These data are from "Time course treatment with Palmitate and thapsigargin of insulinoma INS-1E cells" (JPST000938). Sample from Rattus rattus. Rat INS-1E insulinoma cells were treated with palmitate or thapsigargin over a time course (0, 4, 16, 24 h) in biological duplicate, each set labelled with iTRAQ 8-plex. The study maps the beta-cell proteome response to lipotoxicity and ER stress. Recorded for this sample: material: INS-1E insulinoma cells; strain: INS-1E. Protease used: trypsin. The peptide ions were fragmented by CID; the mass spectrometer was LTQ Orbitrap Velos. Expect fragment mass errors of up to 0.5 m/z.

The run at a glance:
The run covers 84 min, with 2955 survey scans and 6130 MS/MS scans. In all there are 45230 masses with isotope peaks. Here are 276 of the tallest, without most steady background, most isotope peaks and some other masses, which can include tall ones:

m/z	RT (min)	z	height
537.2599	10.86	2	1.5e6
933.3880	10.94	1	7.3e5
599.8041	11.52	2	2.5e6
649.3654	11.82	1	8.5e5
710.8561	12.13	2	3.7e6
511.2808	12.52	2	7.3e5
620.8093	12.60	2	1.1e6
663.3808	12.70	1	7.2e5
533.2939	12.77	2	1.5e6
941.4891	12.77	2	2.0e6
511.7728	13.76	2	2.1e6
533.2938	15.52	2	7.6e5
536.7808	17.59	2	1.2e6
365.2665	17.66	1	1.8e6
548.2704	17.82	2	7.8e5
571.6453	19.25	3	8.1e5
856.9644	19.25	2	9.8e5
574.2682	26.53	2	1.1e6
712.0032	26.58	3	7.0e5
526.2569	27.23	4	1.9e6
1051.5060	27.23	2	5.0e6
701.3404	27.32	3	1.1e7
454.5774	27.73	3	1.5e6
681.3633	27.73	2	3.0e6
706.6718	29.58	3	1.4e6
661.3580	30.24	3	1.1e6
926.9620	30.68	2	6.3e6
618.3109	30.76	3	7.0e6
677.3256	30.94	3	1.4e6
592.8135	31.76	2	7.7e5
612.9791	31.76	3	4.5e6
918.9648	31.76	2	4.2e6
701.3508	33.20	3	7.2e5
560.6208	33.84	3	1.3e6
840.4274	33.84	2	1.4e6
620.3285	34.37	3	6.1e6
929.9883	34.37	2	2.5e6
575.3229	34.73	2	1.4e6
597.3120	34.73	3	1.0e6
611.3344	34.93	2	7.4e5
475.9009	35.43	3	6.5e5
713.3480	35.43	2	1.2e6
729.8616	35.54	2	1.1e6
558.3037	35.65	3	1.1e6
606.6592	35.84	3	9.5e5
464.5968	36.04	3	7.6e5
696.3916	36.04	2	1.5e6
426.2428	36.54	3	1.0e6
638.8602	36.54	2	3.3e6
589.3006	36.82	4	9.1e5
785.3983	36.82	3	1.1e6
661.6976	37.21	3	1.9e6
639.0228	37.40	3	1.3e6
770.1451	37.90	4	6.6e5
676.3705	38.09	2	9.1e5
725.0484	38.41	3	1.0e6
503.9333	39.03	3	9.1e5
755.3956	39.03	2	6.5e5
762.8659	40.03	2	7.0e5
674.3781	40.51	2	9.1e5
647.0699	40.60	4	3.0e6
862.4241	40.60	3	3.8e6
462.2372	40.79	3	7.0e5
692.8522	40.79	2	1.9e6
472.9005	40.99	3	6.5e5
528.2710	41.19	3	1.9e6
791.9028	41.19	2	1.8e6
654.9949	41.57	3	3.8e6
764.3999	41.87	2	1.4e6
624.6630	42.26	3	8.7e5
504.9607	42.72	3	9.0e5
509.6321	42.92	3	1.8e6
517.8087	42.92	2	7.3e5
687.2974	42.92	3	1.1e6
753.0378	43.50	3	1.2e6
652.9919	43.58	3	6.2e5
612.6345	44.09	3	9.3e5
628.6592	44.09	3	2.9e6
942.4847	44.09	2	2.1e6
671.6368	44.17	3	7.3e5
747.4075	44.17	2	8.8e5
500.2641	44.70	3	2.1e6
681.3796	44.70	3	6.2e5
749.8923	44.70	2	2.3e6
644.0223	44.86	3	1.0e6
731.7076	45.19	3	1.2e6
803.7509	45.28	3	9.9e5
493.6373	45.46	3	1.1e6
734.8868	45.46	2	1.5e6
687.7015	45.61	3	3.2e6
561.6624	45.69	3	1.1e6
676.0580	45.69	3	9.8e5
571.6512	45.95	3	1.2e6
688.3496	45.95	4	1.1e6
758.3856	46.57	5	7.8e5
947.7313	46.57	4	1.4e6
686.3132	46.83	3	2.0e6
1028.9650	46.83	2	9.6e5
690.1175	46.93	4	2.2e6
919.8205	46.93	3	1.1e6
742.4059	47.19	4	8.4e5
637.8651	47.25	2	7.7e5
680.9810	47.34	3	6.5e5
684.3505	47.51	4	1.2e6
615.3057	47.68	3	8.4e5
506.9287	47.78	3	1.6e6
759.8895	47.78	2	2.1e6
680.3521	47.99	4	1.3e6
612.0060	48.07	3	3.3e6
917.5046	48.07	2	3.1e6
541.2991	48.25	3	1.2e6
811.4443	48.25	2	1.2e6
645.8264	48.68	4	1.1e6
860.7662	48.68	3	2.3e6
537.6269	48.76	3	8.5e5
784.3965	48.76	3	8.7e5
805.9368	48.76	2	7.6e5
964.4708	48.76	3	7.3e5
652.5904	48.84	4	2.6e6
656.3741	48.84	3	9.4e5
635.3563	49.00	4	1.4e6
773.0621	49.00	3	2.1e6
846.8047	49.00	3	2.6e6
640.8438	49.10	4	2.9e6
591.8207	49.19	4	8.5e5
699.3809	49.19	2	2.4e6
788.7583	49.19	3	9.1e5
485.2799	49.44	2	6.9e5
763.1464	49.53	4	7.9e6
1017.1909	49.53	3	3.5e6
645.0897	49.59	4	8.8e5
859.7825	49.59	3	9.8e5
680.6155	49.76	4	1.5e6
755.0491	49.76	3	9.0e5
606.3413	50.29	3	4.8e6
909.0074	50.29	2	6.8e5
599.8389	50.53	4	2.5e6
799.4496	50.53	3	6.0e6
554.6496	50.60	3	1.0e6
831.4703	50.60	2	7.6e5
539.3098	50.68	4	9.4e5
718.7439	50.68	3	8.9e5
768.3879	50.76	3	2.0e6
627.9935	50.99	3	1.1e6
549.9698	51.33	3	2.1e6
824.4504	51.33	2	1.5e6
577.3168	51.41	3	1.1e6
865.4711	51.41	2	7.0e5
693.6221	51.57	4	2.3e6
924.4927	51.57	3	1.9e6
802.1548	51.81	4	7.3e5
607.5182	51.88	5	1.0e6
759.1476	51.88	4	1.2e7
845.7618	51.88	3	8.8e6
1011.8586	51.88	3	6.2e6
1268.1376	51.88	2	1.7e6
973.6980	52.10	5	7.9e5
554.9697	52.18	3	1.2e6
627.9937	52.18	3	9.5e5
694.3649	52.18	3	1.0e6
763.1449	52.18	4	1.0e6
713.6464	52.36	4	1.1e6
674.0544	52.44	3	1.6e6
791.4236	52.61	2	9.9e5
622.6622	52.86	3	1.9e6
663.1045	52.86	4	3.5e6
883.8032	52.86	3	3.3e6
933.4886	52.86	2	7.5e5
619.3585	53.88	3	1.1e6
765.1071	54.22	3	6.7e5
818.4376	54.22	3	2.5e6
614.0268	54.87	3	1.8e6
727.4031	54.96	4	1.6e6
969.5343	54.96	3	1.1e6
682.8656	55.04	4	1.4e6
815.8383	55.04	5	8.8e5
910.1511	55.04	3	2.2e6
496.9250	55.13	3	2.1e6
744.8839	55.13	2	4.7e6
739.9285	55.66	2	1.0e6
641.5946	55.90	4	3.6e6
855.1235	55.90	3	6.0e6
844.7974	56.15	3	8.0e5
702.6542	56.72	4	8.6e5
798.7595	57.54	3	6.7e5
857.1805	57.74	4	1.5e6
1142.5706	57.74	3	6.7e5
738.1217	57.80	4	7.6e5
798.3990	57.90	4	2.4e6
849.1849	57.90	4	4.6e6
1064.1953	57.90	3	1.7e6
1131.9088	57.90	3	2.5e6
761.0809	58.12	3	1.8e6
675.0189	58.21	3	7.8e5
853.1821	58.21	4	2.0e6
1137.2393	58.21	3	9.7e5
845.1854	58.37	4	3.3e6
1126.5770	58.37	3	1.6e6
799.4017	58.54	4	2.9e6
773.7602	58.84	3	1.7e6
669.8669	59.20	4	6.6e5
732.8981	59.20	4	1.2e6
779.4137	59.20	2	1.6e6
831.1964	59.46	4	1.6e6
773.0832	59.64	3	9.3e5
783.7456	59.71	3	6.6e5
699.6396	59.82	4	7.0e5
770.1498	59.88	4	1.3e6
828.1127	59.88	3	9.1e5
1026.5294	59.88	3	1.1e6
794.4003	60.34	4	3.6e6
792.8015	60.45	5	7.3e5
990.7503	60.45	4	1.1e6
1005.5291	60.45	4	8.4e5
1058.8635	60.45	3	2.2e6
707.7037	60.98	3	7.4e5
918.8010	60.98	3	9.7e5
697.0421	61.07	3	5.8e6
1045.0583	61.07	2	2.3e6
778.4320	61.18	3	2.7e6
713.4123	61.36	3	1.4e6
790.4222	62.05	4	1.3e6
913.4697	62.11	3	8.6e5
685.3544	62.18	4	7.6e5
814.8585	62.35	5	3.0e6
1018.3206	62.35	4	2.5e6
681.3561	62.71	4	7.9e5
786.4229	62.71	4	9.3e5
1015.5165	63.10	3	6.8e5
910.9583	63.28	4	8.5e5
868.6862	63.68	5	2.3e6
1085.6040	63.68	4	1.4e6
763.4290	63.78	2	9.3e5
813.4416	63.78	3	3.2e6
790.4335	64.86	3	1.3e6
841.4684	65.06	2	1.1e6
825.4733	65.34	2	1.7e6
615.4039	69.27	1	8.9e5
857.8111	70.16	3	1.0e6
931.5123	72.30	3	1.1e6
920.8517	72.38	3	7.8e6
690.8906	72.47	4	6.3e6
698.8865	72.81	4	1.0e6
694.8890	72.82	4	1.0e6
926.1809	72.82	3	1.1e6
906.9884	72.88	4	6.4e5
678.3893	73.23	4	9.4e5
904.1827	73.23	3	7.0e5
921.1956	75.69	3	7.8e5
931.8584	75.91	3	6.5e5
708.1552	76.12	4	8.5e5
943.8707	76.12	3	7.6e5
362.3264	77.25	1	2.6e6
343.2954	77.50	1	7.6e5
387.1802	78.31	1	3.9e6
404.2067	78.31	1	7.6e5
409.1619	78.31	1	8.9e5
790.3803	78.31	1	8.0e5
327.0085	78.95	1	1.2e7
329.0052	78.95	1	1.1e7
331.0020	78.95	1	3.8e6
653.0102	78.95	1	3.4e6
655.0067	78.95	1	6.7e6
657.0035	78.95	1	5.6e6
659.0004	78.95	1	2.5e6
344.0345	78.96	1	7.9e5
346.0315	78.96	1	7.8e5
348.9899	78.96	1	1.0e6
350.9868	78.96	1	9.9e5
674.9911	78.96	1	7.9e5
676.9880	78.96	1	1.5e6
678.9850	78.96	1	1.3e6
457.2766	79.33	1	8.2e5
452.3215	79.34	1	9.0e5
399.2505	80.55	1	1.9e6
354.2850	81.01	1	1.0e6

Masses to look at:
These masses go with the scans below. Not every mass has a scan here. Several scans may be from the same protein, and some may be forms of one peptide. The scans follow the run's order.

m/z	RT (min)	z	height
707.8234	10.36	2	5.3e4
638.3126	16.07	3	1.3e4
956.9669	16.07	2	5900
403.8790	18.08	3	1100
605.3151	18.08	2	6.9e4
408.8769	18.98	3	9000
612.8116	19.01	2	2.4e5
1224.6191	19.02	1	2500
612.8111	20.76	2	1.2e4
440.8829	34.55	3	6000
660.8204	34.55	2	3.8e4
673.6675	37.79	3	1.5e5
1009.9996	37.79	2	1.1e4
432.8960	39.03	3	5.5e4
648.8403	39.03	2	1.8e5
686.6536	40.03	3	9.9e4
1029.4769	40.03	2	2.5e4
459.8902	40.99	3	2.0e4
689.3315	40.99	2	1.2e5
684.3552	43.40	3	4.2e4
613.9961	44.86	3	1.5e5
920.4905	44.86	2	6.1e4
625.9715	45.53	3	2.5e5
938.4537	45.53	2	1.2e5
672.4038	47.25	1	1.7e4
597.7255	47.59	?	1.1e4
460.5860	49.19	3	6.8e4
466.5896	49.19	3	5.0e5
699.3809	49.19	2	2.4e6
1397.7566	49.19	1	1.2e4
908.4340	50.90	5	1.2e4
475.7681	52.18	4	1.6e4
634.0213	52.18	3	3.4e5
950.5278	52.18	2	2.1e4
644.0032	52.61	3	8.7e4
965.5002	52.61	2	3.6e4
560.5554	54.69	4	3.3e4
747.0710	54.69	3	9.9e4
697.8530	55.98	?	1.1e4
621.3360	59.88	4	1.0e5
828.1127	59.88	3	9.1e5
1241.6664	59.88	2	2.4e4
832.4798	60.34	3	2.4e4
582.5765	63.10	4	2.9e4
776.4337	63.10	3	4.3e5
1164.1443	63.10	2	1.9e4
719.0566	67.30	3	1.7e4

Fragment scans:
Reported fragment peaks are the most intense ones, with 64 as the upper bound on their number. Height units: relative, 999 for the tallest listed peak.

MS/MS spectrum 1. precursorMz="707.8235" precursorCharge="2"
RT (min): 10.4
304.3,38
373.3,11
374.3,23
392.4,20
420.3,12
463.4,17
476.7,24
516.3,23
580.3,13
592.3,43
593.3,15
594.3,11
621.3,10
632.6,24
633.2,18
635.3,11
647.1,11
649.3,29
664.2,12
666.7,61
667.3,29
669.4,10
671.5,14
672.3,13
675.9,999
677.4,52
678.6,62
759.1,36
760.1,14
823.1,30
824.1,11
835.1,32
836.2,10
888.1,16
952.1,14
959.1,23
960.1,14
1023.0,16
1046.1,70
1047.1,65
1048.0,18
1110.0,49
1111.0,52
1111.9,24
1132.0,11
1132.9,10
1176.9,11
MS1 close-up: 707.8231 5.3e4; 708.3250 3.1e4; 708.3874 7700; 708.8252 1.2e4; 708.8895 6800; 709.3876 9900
Identified fragments:
304.3: y2 +ER
476.7: y8++
592.3: b3 +(+304.21)-SAE
649.3: b4 +G
593.3: b3 13C
Best match: (+304.21)-SAEGGEM(+15.99)EER (confidence 0.90)
Protein: Plasma membrane calcium-transporting ATPase 3 (Atp2b3, Q64568, Rattus norvegicus)

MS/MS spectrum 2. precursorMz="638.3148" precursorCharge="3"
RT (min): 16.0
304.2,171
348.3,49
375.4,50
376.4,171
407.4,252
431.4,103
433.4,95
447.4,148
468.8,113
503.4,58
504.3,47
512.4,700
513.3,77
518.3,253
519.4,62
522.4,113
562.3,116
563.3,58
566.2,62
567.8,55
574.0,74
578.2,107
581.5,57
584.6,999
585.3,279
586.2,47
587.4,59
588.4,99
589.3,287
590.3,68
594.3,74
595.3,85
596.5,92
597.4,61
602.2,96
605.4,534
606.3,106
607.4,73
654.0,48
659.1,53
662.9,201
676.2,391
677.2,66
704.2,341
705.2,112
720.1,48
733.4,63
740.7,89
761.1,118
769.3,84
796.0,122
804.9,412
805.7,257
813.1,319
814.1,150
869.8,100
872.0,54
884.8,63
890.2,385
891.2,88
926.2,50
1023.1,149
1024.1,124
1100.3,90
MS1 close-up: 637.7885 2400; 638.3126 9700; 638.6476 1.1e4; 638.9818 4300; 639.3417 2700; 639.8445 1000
Identified fragments:
304.2: y2 +ER
433.4: y3 +E
562.3: y4 +E
676.2: y5 +N
813.1: y6 +H
926.2: y7 +L
512.4: y8++ +P
605.4: y10++ +GE
662.9: y11++ +D
769.3: y14++ +AAA
376.4: b1 +(+304.21)-A
447.4: b2 +A
518.3: b3 +A
589.3: b4 +A
704.2: b5 +D
890.2: b7 +GE
740.7: b12++
805.7: b13++ +E
869.8: b14++ +E
659.1: y5-NH3
567.8: y9-H2O++
348.3: a1
519.4: b3 13C
563.3: y4 13C
590.3: b4 13C
677.2: y5 13C
705.2: b5 13C
814.1: y6 13C
891.2: b7 13C
Best match: (+304.21)-AAAADGEPLHNEEER (confidence 0.99)
Protein: DDRGK domain-containing protein 1 (Ddrgk1, D3ZAS9, Rattus norvegicus)

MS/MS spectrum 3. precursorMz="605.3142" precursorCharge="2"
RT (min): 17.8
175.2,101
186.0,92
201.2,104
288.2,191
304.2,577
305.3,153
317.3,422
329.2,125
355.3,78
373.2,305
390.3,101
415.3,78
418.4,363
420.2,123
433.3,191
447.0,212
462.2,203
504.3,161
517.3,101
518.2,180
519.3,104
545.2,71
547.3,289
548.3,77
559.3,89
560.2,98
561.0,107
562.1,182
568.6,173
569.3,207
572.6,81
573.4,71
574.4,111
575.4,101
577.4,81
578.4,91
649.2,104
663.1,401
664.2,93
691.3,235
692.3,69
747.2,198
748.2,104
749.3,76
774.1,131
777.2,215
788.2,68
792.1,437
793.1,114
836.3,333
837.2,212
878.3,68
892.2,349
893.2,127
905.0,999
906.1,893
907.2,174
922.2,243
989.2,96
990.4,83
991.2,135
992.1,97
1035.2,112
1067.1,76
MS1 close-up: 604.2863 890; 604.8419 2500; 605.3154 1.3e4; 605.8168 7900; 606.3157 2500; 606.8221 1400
Identified fragments:
175.2: y1 +R
304.2: y2 +E
433.3: y3 +E
562.1: y4 +E
663.1: y5 +T
792.1: y6 +E
418.4: b1 +(+304.21)-L
547.3: b2 +E
777.2: b4 +TE
545.2: y4-NH3
390.3: a1
878.3: a5
548.3: b2 13C
664.2: y5 13C
793.1: y6 13C
Best match: (+304.21)-LETEEER (confidence 0.99)
Protein: Beta-adrenergic receptor kinase 1 (Grk2, P26817, Rattus norvegicus)

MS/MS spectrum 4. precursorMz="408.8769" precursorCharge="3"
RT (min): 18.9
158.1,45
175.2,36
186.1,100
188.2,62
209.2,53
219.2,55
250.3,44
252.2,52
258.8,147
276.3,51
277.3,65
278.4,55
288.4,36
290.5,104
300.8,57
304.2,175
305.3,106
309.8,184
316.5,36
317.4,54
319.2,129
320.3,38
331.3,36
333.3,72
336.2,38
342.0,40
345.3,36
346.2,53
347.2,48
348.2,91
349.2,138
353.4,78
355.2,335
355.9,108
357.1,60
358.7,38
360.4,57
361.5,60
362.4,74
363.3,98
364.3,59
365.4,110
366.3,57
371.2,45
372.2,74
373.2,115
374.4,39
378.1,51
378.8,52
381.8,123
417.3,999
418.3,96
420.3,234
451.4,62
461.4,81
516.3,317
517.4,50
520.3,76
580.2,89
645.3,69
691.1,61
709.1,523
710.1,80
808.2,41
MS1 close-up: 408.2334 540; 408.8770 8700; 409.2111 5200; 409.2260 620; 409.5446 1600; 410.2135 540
Identified fragments:
175.2: y1 +R
304.2: y2 +E
417.3: y3 +I
516.3: y4 +V
258.8: y4++
645.3: y5 +E
420.3: b1 +(+304.21)-D
580.2: b2 +C(+57.02)
709.1: b3 +E
355.2: b3++
461.4: b5++ +VI
418.3: y3 13C
517.4: y4 13C
710.1: b3 13C
Best match: (+304.21)-DC(+57.02)EVIER (confidence 0.99)
Protein: Dynamin-1-like protein (Dnm1l, O35303, Rattus norvegicus)

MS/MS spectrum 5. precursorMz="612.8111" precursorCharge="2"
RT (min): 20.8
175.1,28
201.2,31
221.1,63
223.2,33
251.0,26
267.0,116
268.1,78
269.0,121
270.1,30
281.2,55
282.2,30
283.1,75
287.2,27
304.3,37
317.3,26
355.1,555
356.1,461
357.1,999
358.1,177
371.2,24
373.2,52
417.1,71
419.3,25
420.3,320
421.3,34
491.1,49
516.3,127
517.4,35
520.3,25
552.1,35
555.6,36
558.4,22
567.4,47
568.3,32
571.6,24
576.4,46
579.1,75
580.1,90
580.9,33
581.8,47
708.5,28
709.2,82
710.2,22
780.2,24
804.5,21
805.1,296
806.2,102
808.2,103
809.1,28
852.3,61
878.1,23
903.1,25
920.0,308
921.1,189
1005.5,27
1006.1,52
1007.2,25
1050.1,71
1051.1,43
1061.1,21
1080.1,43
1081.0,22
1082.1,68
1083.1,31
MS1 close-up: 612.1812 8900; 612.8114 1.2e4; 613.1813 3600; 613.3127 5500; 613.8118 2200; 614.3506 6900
Same neutral mass as scan 4, at another charge, but 2 min later. Shared peaks include that scan's b1, b2, b3, y3 and y4.
Identified fragments:
417.1: y3 +IER
516.3: y4 +V
805.1: y6 +C(+57.02)E
420.3: b1 +(+304.21)-D
580.1: b2 +C(+57.02)
709.2: b3 +E
808.2: b4 +V
552.1: a2
421.3: b1 13C
517.4: y4 13C
580.9: b2 13C
710.2: b3 13C
806.2: y6 13C
809.1: b4 13C
Best match: (+304.21)-DC(+57.02)EVIER (confidence 0.99)
Protein: Dynamin-1-like protein (Dnm1l, O35303, Rattus norvegicus)

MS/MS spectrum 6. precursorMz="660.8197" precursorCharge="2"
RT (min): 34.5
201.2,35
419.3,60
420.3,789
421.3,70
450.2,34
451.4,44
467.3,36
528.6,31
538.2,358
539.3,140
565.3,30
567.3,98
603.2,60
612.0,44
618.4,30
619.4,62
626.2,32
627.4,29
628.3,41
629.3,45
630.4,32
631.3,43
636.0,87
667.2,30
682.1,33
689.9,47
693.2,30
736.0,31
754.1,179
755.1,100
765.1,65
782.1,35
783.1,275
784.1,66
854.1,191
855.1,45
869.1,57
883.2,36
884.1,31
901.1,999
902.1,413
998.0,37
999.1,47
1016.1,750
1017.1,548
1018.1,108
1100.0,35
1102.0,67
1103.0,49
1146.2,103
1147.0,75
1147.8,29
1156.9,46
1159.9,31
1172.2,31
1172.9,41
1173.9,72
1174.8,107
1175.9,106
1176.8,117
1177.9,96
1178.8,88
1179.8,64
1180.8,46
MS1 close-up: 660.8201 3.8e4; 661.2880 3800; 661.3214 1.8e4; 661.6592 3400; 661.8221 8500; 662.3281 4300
Identified fragments:
538.2: y4
667.2: y5 +E
754.1: y6 +S
901.1: y7 +F
420.3: b1 +(+304.21)-D
567.3: b2 +F
783.1: b4 +SE
854.1: b5 +A
1146.2: b7 +YE
736.0: y6-H2O
883.2: y7-H2O
636.0: b3-H2O
765.1: b4-H2O
626.2: a3
421.3: b1 13C
539.3: y4 13C
755.1: y6 13C
784.1: b4 13C
855.1: b5 13C
902.1: y7 13C
Best match: (+304.21)-DFSEAYER (confidence 0.99)
Protein: HEXIM P-TEFb complex subunit 2 (Hexim2, A6HJQ2, Rattus norvegicus)

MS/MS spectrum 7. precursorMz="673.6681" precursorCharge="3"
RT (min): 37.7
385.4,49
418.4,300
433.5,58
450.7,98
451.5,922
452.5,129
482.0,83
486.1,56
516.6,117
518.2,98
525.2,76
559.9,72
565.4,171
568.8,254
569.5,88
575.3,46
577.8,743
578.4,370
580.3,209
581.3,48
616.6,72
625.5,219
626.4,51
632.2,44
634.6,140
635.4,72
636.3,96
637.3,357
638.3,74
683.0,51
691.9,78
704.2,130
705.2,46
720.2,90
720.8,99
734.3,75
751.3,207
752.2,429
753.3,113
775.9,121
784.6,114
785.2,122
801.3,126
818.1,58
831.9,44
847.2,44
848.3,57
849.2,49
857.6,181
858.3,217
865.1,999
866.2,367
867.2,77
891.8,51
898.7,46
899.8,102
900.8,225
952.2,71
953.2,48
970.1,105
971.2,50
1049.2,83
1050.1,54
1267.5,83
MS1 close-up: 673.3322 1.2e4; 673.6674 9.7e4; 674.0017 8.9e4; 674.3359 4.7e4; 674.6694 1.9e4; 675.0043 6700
Identified fragments:
451.5: y1 +K(+304.21)
580.3: y2 +E
637.3: y3 +G
752.2: y4 +D
577.8: y7++ +PSW(+31.99)
801.3: y11++
418.4: b1 +(+304.21)-I
565.4: b2 +M(+15.99)
636.3: b3 +A
751.3: b4 +D
865.1: b5 +N
482.0: b6++ +P
525.2: b7++ +S
1267.5: b8 +W(+31.99)
691.9: b9++ +D
720.2: b10++ +G
785.2: b11++ +E
568.8: y7-H2O++
848.3: b5-NH3
625.5: b8-H2O++
775.9: b11-H2O++
634.6: y8++ or b8++
452.5: y1 13C
581.3: y2 13C
638.3: y3 13C
753.3: y4 13C
866.2: b5 13C
Best match: (+304.21)-IM(+15.99)ADNPSW(+31.99)DGEK(+304.21) (confidence 0.90)
Protein: Pre-mRNA-processing-splicing factor 8 (Prpf8, G3V6H2, Rattus norvegicus)

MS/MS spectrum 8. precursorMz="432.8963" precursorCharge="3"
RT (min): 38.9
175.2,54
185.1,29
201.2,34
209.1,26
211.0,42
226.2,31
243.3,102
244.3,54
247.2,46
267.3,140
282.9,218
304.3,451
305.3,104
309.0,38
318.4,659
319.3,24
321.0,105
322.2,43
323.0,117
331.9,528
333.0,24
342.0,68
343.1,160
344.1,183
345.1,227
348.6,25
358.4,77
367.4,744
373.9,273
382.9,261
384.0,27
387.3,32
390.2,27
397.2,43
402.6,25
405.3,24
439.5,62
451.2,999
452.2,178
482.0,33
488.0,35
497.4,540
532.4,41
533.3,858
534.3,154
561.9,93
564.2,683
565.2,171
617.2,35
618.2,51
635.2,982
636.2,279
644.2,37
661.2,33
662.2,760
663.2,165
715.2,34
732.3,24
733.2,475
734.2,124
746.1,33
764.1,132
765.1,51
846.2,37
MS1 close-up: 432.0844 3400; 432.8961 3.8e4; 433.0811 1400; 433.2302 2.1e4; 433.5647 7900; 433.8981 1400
Identified fragments:
175.2: y1 +R
304.3: y2 +E
451.2: y3 +M(+15.99)
564.2: y4 +L
282.9: y4++
635.2: y5 +A
318.4: y5++
764.1: y6 +E
382.9: y6++
533.3: b2 +(+304.21)-DI
267.3: b2++
662.2: b3 +E
733.2: b4 +A
367.4: b4++
497.4: b6++ +LM(+15.99)
561.9: b7++ +E
452.2: y3 13C
534.3: b2 13C
565.2: y4 13C
636.2: y5 13C
663.2: b3 13C
734.2: b4 13C
765.1: y6 13C
Best match: (+304.21)-DIEALM(+15.99)ER (confidence 0.99)
Protein: RCG31441 (Sesn2, A0A8I5Y865, Rattus norvegicus)

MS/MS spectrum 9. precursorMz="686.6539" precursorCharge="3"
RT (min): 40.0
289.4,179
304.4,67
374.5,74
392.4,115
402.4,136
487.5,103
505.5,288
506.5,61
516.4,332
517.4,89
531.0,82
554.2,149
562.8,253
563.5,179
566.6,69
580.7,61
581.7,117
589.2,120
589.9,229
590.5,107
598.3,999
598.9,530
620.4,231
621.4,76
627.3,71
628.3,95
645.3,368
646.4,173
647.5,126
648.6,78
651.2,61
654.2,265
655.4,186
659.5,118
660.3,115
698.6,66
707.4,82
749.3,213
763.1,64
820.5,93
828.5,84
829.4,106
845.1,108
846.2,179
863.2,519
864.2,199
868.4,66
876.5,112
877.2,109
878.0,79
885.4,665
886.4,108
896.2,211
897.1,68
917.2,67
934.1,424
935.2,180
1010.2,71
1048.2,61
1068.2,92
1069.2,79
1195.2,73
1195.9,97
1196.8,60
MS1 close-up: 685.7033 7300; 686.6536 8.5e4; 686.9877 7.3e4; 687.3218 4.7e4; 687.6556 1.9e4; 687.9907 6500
Identified fragments:
402.4: y3 +LNR
516.4: y4 +N
645.3: y5 +E
863.2: y6 +W(+31.99)
581.7: y9++ +NNA
655.4: y10++ +M(+15.99)
392.4: b1 +(+304.21)-S
505.5: b2 +I
620.4: b3 +D
749.3: b4 +E
562.8: b7++ +M(+15.99)NN
598.3: b8++ +A
707.4: b9++ +W(+31.99)
885.4: b12++ +ENL
627.3: y5-H2O
628.3: y5-NH3
589.2: b8-H2O++
876.5: b12-H2O++
868.4: a5
506.5: b2 13C
517.4: y4 13C
621.4: b3 13C
646.4: y5 13C
864.2: y6 13C
Best match: (+304.21)-SIDEM(+15.99)NNAW(+31.99)ENLNR (confidence 0.90)
Protein: Microtubule-actin cross-linking factor 1 (Macf1, D3ZHV2, Rattus norvegicus)

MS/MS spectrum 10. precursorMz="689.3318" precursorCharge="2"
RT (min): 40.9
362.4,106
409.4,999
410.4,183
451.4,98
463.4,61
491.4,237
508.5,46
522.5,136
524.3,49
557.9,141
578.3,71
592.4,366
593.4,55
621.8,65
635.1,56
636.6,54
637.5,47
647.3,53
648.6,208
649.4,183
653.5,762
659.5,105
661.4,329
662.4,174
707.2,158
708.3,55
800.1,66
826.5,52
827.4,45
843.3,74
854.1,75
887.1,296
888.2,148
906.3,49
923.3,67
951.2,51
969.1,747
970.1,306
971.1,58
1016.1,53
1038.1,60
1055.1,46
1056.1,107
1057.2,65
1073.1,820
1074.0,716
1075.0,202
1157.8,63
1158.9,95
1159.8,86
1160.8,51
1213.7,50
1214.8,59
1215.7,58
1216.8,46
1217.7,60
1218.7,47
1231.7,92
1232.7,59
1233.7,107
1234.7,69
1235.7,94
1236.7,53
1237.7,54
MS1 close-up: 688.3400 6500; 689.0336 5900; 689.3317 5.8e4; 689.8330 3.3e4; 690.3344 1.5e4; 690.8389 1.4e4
Identified fragments:
409.4: y3 +SFR
524.3: y4 +D
800.1: y6 +EF
887.1: y7 +S
362.4: b1 +(+304.21)-G
491.4: b2 +E
578.3: b3 +S
707.2: b4 +E
854.1: b5 +F
969.1: b6 +D
951.2: b6-H2O
410.4: y3 13C
708.3: b4 13C
888.2: y7 13C
970.1: b6 13C
Best match: (+304.21)-GESEFDSFR (confidence 0.99)
Protein: 3'-5' RNA helicase YTHDC2 (Ythdc2, A0A8I5ZKH1, Rattus norvegicus)

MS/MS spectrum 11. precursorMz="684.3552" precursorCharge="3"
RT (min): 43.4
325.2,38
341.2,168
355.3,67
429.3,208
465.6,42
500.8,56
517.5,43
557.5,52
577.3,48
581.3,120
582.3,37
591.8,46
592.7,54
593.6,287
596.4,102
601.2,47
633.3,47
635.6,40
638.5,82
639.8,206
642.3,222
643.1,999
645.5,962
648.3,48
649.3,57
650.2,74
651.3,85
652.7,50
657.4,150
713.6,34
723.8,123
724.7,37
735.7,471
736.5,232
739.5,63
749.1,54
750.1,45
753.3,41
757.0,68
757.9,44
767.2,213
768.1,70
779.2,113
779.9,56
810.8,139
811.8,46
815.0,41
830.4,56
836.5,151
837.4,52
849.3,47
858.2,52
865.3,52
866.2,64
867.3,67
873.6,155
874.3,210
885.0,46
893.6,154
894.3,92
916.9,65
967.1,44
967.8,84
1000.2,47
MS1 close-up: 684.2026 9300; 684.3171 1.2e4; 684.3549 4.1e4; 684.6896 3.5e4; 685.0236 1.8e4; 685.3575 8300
Identified fragments:
581.3: y5
767.2: y7 +GE
757.0: y11++
638.5: b3 +(+304.21)-SFV
593.6: b5++ +DK(+304.21)
643.1: b6++ +V
735.7: b8++ +GE
836.5: b10++ +SN
894.3: b11++ +N(+0.98)
967.8: b12++ +M(+15.99)
582.3: y5 13C
768.1: y7 13C
Best match: (+304.21)-SFVDK(+304.21)VGESNN(+0.98)M(+15.99)V (confidence 0.70); alternatively (+304.21)-SFVDK(+304.21)VGESN(+0.98)NM(+15.99)V (confidence 0.20)
The doubt is over which residue is modified.
Protein: Golgi transport 1B (Golt1b, B0BNB0, Rattus norvegicus)

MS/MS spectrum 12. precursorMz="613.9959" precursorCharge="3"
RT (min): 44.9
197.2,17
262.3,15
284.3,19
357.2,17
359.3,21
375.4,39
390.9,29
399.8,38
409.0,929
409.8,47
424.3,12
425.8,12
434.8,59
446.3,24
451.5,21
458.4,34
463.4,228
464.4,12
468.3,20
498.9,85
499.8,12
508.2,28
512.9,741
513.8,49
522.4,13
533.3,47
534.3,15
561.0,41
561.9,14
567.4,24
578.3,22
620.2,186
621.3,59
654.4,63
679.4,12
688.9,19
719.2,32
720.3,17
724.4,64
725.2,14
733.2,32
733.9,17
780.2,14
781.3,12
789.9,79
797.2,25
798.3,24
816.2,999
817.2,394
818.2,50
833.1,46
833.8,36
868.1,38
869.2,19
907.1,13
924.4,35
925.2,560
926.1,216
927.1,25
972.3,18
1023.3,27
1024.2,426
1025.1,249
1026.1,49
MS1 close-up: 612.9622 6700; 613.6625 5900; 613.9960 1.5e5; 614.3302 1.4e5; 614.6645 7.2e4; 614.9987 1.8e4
Identified fragments:
533.3: y5
620.2: y6 +S
719.2: y7 +V
816.2: y8 +P
409.0: y8++
797.2: b4
868.1: b5 +A
925.2: b6 +G
463.4: b6++
1024.2: b7 +V
512.9: b7++
733.2: b12++
789.9: b13++ +I
534.3: y5 13C
621.3: y6 13C
720.3: y7 13C
817.2: y8 13C
869.2: b5 13C
926.1: b6 13C
1025.1: b7 13C
Best match: (+304.21)-YVDDAGVPVSSAISR (confidence 0.99)
Protein: Exostosin glycosyltransferase 2 (Ext2, A0A0G2KAH7, Rattus norvegicus)

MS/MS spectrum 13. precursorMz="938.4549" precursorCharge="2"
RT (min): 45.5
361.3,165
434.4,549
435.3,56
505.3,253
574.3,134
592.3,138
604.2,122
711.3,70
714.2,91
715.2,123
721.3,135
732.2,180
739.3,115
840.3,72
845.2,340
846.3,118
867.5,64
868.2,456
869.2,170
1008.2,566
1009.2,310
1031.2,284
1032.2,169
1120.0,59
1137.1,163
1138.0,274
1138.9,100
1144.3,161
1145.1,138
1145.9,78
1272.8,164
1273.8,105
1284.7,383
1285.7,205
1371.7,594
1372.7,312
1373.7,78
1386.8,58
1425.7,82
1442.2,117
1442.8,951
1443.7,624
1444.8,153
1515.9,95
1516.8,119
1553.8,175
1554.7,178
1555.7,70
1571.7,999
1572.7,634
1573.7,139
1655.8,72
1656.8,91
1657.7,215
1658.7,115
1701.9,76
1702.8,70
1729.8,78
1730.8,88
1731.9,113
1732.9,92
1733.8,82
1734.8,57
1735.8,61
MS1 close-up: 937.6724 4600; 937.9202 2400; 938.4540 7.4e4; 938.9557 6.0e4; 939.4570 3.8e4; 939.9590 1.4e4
Identified fragments:
361.3: y3 +GER
604.2: y5 +NE
732.2: y6 +Q
845.2: y7 +L
1008.2: y8 +Y
1284.7: y10 +FE
1371.7: y11 +S
1442.8: y12 +A
434.4: b1 +(+304.21)-E
505.3: b2 +A
592.3: b3 +S
739.3: b4 +F
868.2: b5 +E
1272.8: b8 +YLQ
1386.8: b9 +N
1515.9: b10 +E
1701.9: b12 +GE
714.2: y6-H2O
1425.7: y12-NH3
574.3: b3-H2O
721.3: b4-H2O
711.3: a4
840.3: a5
435.3: b1 13C
846.3: y7 13C
869.2: b5 13C
1009.2: y8 13C
1273.8: b8 13C
1285.7: y10 13C
1372.7: y11 13C
1443.7: y12 13C
1702.8: b12 13C
Best match: (+304.21)-EASFEYLQNEGER (confidence 0.99)
Protein: Acetyl-CoA carboxylase 1 (Acaca, P11497, Rattus norvegicus)

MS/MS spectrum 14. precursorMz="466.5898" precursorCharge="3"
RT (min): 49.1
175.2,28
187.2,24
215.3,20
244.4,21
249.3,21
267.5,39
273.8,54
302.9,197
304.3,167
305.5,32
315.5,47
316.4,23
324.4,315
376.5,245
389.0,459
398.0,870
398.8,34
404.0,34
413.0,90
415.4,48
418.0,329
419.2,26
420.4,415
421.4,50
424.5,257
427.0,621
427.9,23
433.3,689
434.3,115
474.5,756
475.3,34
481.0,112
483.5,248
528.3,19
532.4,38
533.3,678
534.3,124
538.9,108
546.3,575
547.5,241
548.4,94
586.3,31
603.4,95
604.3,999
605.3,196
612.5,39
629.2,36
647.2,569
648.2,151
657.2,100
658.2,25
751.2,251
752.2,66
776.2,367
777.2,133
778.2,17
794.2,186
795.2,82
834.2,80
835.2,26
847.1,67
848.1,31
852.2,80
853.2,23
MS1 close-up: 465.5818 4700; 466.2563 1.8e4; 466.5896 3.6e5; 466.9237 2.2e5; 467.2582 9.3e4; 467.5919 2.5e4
Identified fragments:
175.2: y1 +R
304.3: y2 +E
546.3: y4 +LE
273.8: y4++
647.2: y5 +T
324.4: y5++
794.2: y6 +F
398.0: y6++
420.4: b1 +(+304.21)-D
533.3: b2 +L
604.3: b3 +A
751.2: b4 +F
376.5: b4++
427.0: b5++ +T
483.5: b6++ +L
612.5: b8++ +EE
528.3: y4-H2O
586.3: b3-H2O
418.0: b5-H2O++
474.5: b6-H2O++
538.9: b7-H2O++
603.4: b8-H2O++
433.3: y3 or y7++
421.4: b1 13C
534.3: b2 13C
605.3: b3 13C
648.2: y5 13C
752.2: b4 13C
795.2: y6 13C
Best match: (+304.21)-DLAFTLEER (confidence 0.99)
Protein: NADP-dependent malic enzyme (Me1, P13697, Rattus norvegicus)

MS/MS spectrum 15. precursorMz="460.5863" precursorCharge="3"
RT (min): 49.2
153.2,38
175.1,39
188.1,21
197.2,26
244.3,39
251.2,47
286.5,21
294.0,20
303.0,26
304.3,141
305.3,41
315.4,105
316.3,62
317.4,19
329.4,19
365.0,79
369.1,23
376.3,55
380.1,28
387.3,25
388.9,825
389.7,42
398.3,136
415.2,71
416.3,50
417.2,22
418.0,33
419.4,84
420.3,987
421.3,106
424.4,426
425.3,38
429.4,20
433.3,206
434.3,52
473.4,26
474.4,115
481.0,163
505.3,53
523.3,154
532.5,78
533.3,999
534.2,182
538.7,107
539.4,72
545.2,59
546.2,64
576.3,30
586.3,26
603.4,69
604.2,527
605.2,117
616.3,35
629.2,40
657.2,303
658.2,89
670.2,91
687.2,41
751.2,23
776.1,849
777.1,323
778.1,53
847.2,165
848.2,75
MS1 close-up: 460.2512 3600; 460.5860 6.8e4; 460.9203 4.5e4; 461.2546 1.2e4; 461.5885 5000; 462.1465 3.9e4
Relative to scan 14, this peptide measures about 18.01 Da lighter. Shared peaks include scan 14's b1, b2, b3, y1, y2 and y4. Moved by the same mass, divided by the ion's charge: scan 14's b6++ to 474.4, b8++ to 603.4, y5 to 629.2, y5++ to 315.4, y6 to 776.1.
Identified fragments:
175.1: y1 +R
304.3: y2 +E
433.3: y3 +E
546.2: y4 +L
629.2: y5 +T(-18.01)
315.4: y5++
776.1: y6 +F
388.9: y6++
847.2: y7 +A
424.4: y7++
481.0: y8++ +L
420.3: b1 +(+304.21)-D
533.3: b2 +L
604.2: b3 +A
474.4: b6++ +FT(-18.01)L
538.7: b7++ +E
603.4: b8++ +E
586.3: b3-H2O
505.3: a2
576.3: a3
421.3: b1 13C
434.3: y3 13C
534.2: b2 13C
605.2: b3 13C
777.1: y6 13C
848.2: y7 13C
Best match: (+304.21)-DLAFT(-18.01)LEER (confidence 0.90)
Protein: NADP-dependent malic enzyme (Me1, P13697, Rattus norvegicus)

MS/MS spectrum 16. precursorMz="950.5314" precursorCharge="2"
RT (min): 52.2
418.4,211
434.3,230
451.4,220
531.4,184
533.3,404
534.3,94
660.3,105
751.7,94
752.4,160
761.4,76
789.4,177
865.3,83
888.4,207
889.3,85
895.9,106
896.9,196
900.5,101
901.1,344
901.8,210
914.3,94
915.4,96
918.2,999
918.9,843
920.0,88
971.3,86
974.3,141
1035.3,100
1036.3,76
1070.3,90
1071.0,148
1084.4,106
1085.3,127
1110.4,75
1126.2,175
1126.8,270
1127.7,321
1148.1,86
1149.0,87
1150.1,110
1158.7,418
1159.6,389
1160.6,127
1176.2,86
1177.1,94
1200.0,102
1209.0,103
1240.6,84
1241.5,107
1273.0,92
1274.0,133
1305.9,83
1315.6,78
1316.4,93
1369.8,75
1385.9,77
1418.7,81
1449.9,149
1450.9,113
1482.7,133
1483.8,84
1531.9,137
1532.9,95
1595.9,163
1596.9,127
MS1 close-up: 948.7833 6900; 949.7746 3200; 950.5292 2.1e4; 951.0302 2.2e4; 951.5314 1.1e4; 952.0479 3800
Identified fragments:
451.4: y1 +K(+304.21)
752.4: y4 +GED
865.3: y5 +I
1240.6: y8 +EVM(+15.99)
1369.8: y9 +E
1482.7: y10 +I
418.4: b1 +(+304.21)-L
531.4: b2 +I
660.3: b3 +E
789.4: b4 +E
888.4: b5 +V
1449.9: b10
434.3: y1-NH3
761.4: a4
889.3: b5 13C
1450.9: b10 13C
1483.8: y10 13C
Best match: (+304.21)-LIEEVM(+15.99)IGEDK(+304.21) (confidence 0.99)
Protein: T-complex protein 1 subunit beta (Cct2, Q5XIM9, Rattus norvegicus)

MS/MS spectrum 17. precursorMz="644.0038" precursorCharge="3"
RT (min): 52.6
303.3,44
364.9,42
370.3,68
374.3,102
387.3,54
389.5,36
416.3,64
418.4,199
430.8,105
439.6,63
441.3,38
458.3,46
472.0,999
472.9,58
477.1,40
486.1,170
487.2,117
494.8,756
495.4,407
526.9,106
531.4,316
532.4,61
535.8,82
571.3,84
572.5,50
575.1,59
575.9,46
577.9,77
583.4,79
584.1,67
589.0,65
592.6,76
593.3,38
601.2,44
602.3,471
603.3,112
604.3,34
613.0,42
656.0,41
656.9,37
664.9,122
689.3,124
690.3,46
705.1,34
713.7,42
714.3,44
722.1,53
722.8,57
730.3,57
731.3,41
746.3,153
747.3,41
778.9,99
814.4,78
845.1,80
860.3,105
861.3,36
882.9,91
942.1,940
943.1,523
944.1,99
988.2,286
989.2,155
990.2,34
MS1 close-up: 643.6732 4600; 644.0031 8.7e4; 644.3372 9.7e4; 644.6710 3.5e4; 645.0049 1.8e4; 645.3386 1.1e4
Identified fragments:
374.3: y3 +AHF
730.3: y6 +QDI
942.1: y8 +PD
472.0: y8++
535.8: y9++ +Q
418.4: b1 +(+304.21)-L
531.4: b2 +L
689.3: b4 +AS
746.3: b5 +G
860.3: b6 +N
430.8: b6++
988.2: b7 +Q
494.8: b7++
778.9: b12++
882.9: b14++ +AH
602.3: y5 or b3
664.9: y12++ or b10++
532.4: b2 13C
690.3: b4 13C
747.3: b5 13C
861.3: b6 13C
943.1: y8 13C
989.2: b7 13C
Best match: (+304.21)-LLASGNQPDQDIAHF (confidence 0.99)
Protein: Microtubule-actin cross-linking factor 1 (Macf1, D3ZHV2, Rattus norvegicus)

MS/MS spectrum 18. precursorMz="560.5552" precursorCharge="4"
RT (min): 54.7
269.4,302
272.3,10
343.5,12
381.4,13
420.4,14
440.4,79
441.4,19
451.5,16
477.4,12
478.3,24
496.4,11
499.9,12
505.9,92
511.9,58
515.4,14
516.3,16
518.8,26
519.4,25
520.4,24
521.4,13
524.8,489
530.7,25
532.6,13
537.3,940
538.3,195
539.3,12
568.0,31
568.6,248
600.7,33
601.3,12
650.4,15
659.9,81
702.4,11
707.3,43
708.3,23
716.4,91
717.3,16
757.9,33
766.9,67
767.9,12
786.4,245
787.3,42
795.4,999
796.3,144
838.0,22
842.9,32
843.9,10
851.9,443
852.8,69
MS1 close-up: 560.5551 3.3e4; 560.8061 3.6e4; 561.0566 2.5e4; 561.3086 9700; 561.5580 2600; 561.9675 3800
Identified fragments:
440.4: y4
537.3: y5 +P
269.4: y5++
518.8: y10++
478.3: b6++
659.9: b9++ +TFD
716.4: b10++ +L
766.9: b11++ +T
795.4: b12++ +G
851.9: b13++ +I
757.9: b11-H2O++
786.4: b12-H2O++
441.4: y4 13C
538.3: y5 13C
Best match: (+304.21)-DN(+0.98)HLLGTFDLTGIPPAPR (confidence 0.90)
Protein: Endoplasmic reticulum chaperone BiP (Hspa5, P06761, Rattus norvegicus)

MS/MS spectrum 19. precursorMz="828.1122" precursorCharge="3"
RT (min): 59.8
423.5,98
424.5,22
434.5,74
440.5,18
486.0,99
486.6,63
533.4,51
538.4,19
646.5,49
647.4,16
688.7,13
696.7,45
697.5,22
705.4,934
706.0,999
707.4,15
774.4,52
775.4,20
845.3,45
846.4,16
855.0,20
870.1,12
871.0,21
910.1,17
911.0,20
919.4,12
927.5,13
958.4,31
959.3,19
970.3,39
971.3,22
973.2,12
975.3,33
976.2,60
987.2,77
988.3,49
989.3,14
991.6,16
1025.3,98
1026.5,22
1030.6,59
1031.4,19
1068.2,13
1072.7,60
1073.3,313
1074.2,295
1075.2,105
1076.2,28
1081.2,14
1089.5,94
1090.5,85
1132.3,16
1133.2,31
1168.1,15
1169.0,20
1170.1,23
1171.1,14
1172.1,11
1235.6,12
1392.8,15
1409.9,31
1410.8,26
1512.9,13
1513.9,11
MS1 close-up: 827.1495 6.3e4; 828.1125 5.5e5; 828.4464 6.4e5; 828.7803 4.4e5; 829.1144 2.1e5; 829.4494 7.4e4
Identified fragments:
970.3: y7
486.0: y7++
1409.9: y11
705.4: y11++
855.0: y14++ +ALD
1025.3: y17++ +VLQ
434.5: b1 +(+304.21)-E
533.4: b2 +V
646.5: b3 +L
774.4: b4 +Q
845.3: b5 +A
1073.3: b7 +LD
1030.6: b15++
423.5: b5++ or y3
647.4: b3 13C
775.4: b4 13C
846.4: b5 13C
971.3: y7 13C
1410.8: y11 13C
Best match: (+304.21)-EVLQALDPQVDYLRDFTR (confidence 0.99)
Protein: Microtubule-actin cross-linking factor 1 (Macf1, D3ZHV2, Rattus norvegicus)

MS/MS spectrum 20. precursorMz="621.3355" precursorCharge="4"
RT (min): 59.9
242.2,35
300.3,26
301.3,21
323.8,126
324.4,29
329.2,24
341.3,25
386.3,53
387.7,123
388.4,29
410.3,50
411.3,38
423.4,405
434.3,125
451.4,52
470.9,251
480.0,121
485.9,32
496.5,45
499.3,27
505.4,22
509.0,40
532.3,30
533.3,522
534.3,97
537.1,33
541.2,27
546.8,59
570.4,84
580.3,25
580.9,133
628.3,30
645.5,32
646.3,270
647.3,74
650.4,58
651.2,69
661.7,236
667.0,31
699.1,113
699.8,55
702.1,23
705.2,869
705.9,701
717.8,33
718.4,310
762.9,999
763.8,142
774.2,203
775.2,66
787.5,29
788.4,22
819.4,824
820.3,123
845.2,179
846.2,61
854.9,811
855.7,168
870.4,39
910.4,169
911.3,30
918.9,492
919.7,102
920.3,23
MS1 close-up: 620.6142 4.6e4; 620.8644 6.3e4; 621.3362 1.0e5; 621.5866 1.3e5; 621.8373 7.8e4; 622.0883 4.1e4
Same neutral mass as scan 19, in a different charge state and at about the same time. The peaks in common include that scan's b1, b2, b3, b4, y11++ and y14++.
Identified fragments:
705.2: y11++
762.9: y12++ +D
819.4: y13++ +L
854.9: y14++ +A
570.4: y14+++
918.9: y15++ +Q
434.3: b1 +(+304.21)-E
533.3: b2 +V
646.3: b3 +L
323.8: b3++
774.2: b4 +Q
387.7: b4++
480.0: b6++ +AL
628.3: b3-H2O
423.4: y3 or b5++
534.3: b2 13C
647.3: b3 13C
775.2: b4 13C
Best match: (+304.21)-EVLQALDPQVDYLRDFTR (confidence 0.99)
Protein: Microtubule-actin cross-linking factor 1 (Macf1, D3ZHV2, Rattus norvegicus)

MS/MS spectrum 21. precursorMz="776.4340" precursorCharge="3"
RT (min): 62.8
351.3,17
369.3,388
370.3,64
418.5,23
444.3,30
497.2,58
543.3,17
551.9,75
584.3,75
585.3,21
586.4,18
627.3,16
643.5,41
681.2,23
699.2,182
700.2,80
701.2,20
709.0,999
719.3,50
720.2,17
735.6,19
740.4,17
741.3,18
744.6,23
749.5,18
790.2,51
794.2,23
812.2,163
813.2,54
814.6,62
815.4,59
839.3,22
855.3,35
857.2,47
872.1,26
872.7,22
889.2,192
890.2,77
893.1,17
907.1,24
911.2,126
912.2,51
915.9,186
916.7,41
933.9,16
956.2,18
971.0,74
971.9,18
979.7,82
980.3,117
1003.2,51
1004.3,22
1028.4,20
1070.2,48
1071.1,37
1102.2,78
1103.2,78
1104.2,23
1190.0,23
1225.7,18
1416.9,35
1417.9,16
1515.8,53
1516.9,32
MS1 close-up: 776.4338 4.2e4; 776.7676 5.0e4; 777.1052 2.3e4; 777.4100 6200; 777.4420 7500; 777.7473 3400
Identified fragments:
369.3: y3 +PPR
497.2: y4 +Q
584.3: y5 +S
699.2: y6 +D
812.2: y7 +L
911.2: y8 +V
719.3: b4
790.2: b5 +A
889.2: b6 +V
1003.2: b7 +N
709.0: b11++
1515.8: b12 +V
915.9: b15++ +LDS
980.3: b16++ +Q
1028.4: b17++ +P
681.2: y6-H2O
794.2: y7-H2O
971.0: b16-H2O++
370.3: y3 13C
585.3: y5 13C
700.2: y6 13C
720.2: b4 13C
813.2: y7 13C
890.2: b6 13C
912.2: y8 13C
1004.3: b7 13C
1516.9: b12 13C
Best match: (+304.21)-IDSVAVNVSNLVLDSQPPR (confidence 0.99)
Protein: ubiquitinyl hydrolase 1 (Otud6b, A0A1W2Q6D9, Rattus norvegicus)

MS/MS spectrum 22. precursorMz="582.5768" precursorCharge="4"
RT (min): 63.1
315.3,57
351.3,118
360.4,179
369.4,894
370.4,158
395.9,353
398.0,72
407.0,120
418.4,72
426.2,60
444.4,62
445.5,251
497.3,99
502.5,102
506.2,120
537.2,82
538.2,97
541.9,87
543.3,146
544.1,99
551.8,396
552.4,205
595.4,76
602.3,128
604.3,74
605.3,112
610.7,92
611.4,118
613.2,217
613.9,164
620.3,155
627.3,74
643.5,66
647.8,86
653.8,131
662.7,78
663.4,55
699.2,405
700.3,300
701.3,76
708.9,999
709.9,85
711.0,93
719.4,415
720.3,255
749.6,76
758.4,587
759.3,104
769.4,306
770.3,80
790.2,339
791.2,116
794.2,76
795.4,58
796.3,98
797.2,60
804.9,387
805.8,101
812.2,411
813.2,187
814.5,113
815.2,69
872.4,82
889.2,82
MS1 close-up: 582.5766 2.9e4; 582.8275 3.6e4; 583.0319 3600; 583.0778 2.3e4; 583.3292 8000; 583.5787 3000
The same neutral mass as scan 21, in a different charge state and at about the same time. The peaks in common include that scan's b4, b5, b11++, y3, y4, y6 and y7.
Identified fragments:
369.4: y3 +PPR
497.3: y4 +Q
699.2: y6 +DS
812.2: y7 +L
613.2: y11++
662.7: y12++ +V
769.4: y14++ +VN
804.9: y15++ +A
418.4: b1 +(+304.21)-I
620.3: b3 +DS
719.4: b4 +V
790.2: b5 +A
595.4: b9++
708.9: b11++ +NL
758.4: b12++ +V
872.4: b14++ +LD
604.3: y11-H2O++
602.3: b3-H2O
643.5: b10-H2O++
370.4: y3 13C
791.2: b5 13C
813.2: y7 13C
Best match: (+304.21)-IDSVAVNVSNLVLDSQPPR (confidence 0.99)
Protein: ubiquitinyl hydrolase 1 (Otud6b, A0A1W2Q6D9, Rattus norvegicus)

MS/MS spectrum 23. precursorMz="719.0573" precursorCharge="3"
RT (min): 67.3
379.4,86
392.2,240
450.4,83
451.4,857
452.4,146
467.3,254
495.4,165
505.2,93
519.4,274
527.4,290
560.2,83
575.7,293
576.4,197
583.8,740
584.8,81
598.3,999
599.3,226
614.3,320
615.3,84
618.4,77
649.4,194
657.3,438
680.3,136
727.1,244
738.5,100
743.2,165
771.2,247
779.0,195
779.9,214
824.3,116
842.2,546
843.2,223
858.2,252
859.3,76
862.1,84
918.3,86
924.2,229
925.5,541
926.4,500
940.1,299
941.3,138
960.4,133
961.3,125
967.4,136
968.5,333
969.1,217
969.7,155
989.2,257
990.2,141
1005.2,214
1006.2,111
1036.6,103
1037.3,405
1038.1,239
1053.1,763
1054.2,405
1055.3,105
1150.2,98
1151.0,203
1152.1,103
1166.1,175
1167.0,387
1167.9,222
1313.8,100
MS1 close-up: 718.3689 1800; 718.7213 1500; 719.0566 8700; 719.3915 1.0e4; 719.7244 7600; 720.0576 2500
Identified fragments:
451.4: y1 +K(+304.21)
598.3: y2 +F
727.1: y3 +E
842.2: y4 +D
989.2: y5 +F
738.5: y9++
680.3: b3 +(+304.21)-M(+15.99)LD
940.1: b5 +P(+15.99)F
1053.1: b6 +L
583.8: b7++ +L
657.3: b8++ +F
779.0: b10++ +DE
824.3: y4-H2O
452.4: y1 13C
599.3: y2 13C
843.2: y4 13C
941.3: b5 13C
990.2: y5 13C
1054.2: b6 13C
Best match: (+304.21)-M(+15.99)LDP(+15.99)FLLFDEFK(+304.21) (confidence 0.65)
Protein: Pirin (Pir, Q5M827, Rattus norvegicus), if the peptide is right

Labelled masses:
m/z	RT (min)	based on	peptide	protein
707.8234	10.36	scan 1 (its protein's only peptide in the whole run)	(+304.21)-SAEGGEM(+15.99)EER	Atp2b3 (rests on one peptide)
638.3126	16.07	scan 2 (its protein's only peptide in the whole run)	(+304.21)-AAAADGEPLHNEEER	Ddrgk1 (rests on one peptide)
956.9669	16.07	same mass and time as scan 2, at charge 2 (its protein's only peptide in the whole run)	(+304.21)-AAAADGEPLHNEEER	Ddrgk1 (rests on one peptide)
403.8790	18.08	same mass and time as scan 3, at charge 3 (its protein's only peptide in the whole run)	(+304.21)-LETEEER	Grk2 (rests on one peptide)
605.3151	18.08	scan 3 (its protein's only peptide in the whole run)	(+304.21)-LETEEER	Grk2 (rests on one peptide)
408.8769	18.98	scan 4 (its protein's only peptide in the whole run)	(+304.21)-DC(+57.02)EVIER	Dnm1l (rests on one peptide)
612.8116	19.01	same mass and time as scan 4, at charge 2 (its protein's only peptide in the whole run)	(+304.21)-DC(+57.02)EVIER	Dnm1l (rests on one peptide)
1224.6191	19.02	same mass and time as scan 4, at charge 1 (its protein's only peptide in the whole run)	(+304.21)-DC(+57.02)EVIER	Dnm1l (rests on one peptide)
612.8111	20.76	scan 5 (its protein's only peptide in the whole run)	(+304.21)-DC(+57.02)EVIER	Dnm1l (rests on one peptide)
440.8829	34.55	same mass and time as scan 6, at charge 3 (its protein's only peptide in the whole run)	(+304.21)-DFSEAYER	Hexim2 (rests on one peptide)
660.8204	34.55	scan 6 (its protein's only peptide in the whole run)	(+304.21)-DFSEAYER	Hexim2 (rests on one peptide)
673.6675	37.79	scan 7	(+304.21)-IM(+15.99)ADNPSW(+31.99)DGEK(+304.21)	Prpf8
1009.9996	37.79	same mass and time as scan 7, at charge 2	(+304.21)-IM(+15.99)ADNPSW(+31.99)DGEK(+304.21)	Prpf8
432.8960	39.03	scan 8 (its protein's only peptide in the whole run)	(+304.21)-DIEALM(+15.99)ER	Sesn2 (rests on one peptide)
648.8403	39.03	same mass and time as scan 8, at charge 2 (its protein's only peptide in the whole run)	(+304.21)-DIEALM(+15.99)ER	Sesn2 (rests on one peptide)
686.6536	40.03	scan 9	(+304.21)-SIDEM(+15.99)NNAW(+31.99)ENLNR	Macf1
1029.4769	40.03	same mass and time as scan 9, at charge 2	(+304.21)-SIDEM(+15.99)NNAW(+31.99)ENLNR	Macf1
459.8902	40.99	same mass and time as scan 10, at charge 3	(+304.21)-GESEFDSFR	Ythdc2
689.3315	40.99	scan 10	(+304.21)-GESEFDSFR	Ythdc2
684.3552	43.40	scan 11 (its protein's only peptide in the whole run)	(+304.21)-SFVDK(+304.21)VGESNN(+0.98)M(+15.99)V (site uncertain)	Golt1b (rests on one peptide)
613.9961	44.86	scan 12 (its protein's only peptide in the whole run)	(+304.21)-YVDDAGVPVSSAISR	Ext2 (rests on one peptide)
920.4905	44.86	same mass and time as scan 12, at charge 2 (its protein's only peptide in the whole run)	(+304.21)-YVDDAGVPVSSAISR	Ext2 (rests on one peptide)
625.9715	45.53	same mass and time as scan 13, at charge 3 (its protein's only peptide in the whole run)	(+304.21)-EASFEYLQNEGER	Acaca (rests on one peptide)
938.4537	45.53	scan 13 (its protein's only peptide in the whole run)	(+304.21)-EASFEYLQNEGER	Acaca (rests on one peptide)
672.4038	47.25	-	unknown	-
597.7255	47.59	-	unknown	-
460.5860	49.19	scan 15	(+304.21)-DLAFT(-18.01)LEER	Me1
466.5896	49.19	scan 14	(+304.21)-DLAFTLEER	Me1
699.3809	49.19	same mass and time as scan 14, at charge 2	(+304.21)-DLAFTLEER	Me1
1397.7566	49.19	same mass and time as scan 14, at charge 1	(+304.21)-DLAFTLEER	Me1
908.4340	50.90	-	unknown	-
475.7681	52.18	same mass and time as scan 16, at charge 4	(+304.21)-LIEEVM(+15.99)IGEDK(+304.21)	Cct2
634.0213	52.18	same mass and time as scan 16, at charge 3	(+304.21)-LIEEVM(+15.99)IGEDK(+304.21)	Cct2
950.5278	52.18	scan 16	(+304.21)-LIEEVM(+15.99)IGEDK(+304.21)	Cct2
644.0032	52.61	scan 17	(+304.21)-LLASGNQPDQDIAHF	Macf1
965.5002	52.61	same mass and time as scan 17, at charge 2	(+304.21)-LLASGNQPDQDIAHF	Macf1
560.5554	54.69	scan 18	(+304.21)-DN(+0.98)HLLGTFDLTGIPPAPR	Hspa5
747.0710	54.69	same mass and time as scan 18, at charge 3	(+304.21)-DN(+0.98)HLLGTFDLTGIPPAPR	Hspa5
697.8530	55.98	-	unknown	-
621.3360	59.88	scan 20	(+304.21)-EVLQALDPQVDYLRDFTR	Macf1
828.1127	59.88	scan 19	(+304.21)-EVLQALDPQVDYLRDFTR	Macf1
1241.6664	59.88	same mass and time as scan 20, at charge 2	(+304.21)-EVLQALDPQVDYLRDFTR	Macf1
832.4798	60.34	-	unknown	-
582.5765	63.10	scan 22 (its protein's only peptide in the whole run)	(+304.21)-IDSVAVNVSNLVLDSQPPR	Otud6b (rests on one peptide)
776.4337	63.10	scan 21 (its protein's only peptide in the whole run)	(+304.21)-IDSVAVNVSNLVLDSQPPR	Otud6b (rests on one peptide)
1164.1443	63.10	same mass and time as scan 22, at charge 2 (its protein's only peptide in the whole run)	(+304.21)-IDSVAVNVSNLVLDSQPPR	Otud6b (rests on one peptide)
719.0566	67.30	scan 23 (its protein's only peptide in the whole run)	(+304.21)-M(+15.99)LDP(+15.99)FLLFDEFK(+304.21) (uncertain)	Pir, if the peptide is right (rests on one peptide)

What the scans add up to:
- Scans 9, 17, 19 and 20: 3 peptides of Microtubule-actin cross-linking factor 1 (Macf1, D3ZHV2, Rattus norvegicus). These scans cover residues 2176-2190, 2995-3012 and 4128-4141 of its 5430 residues.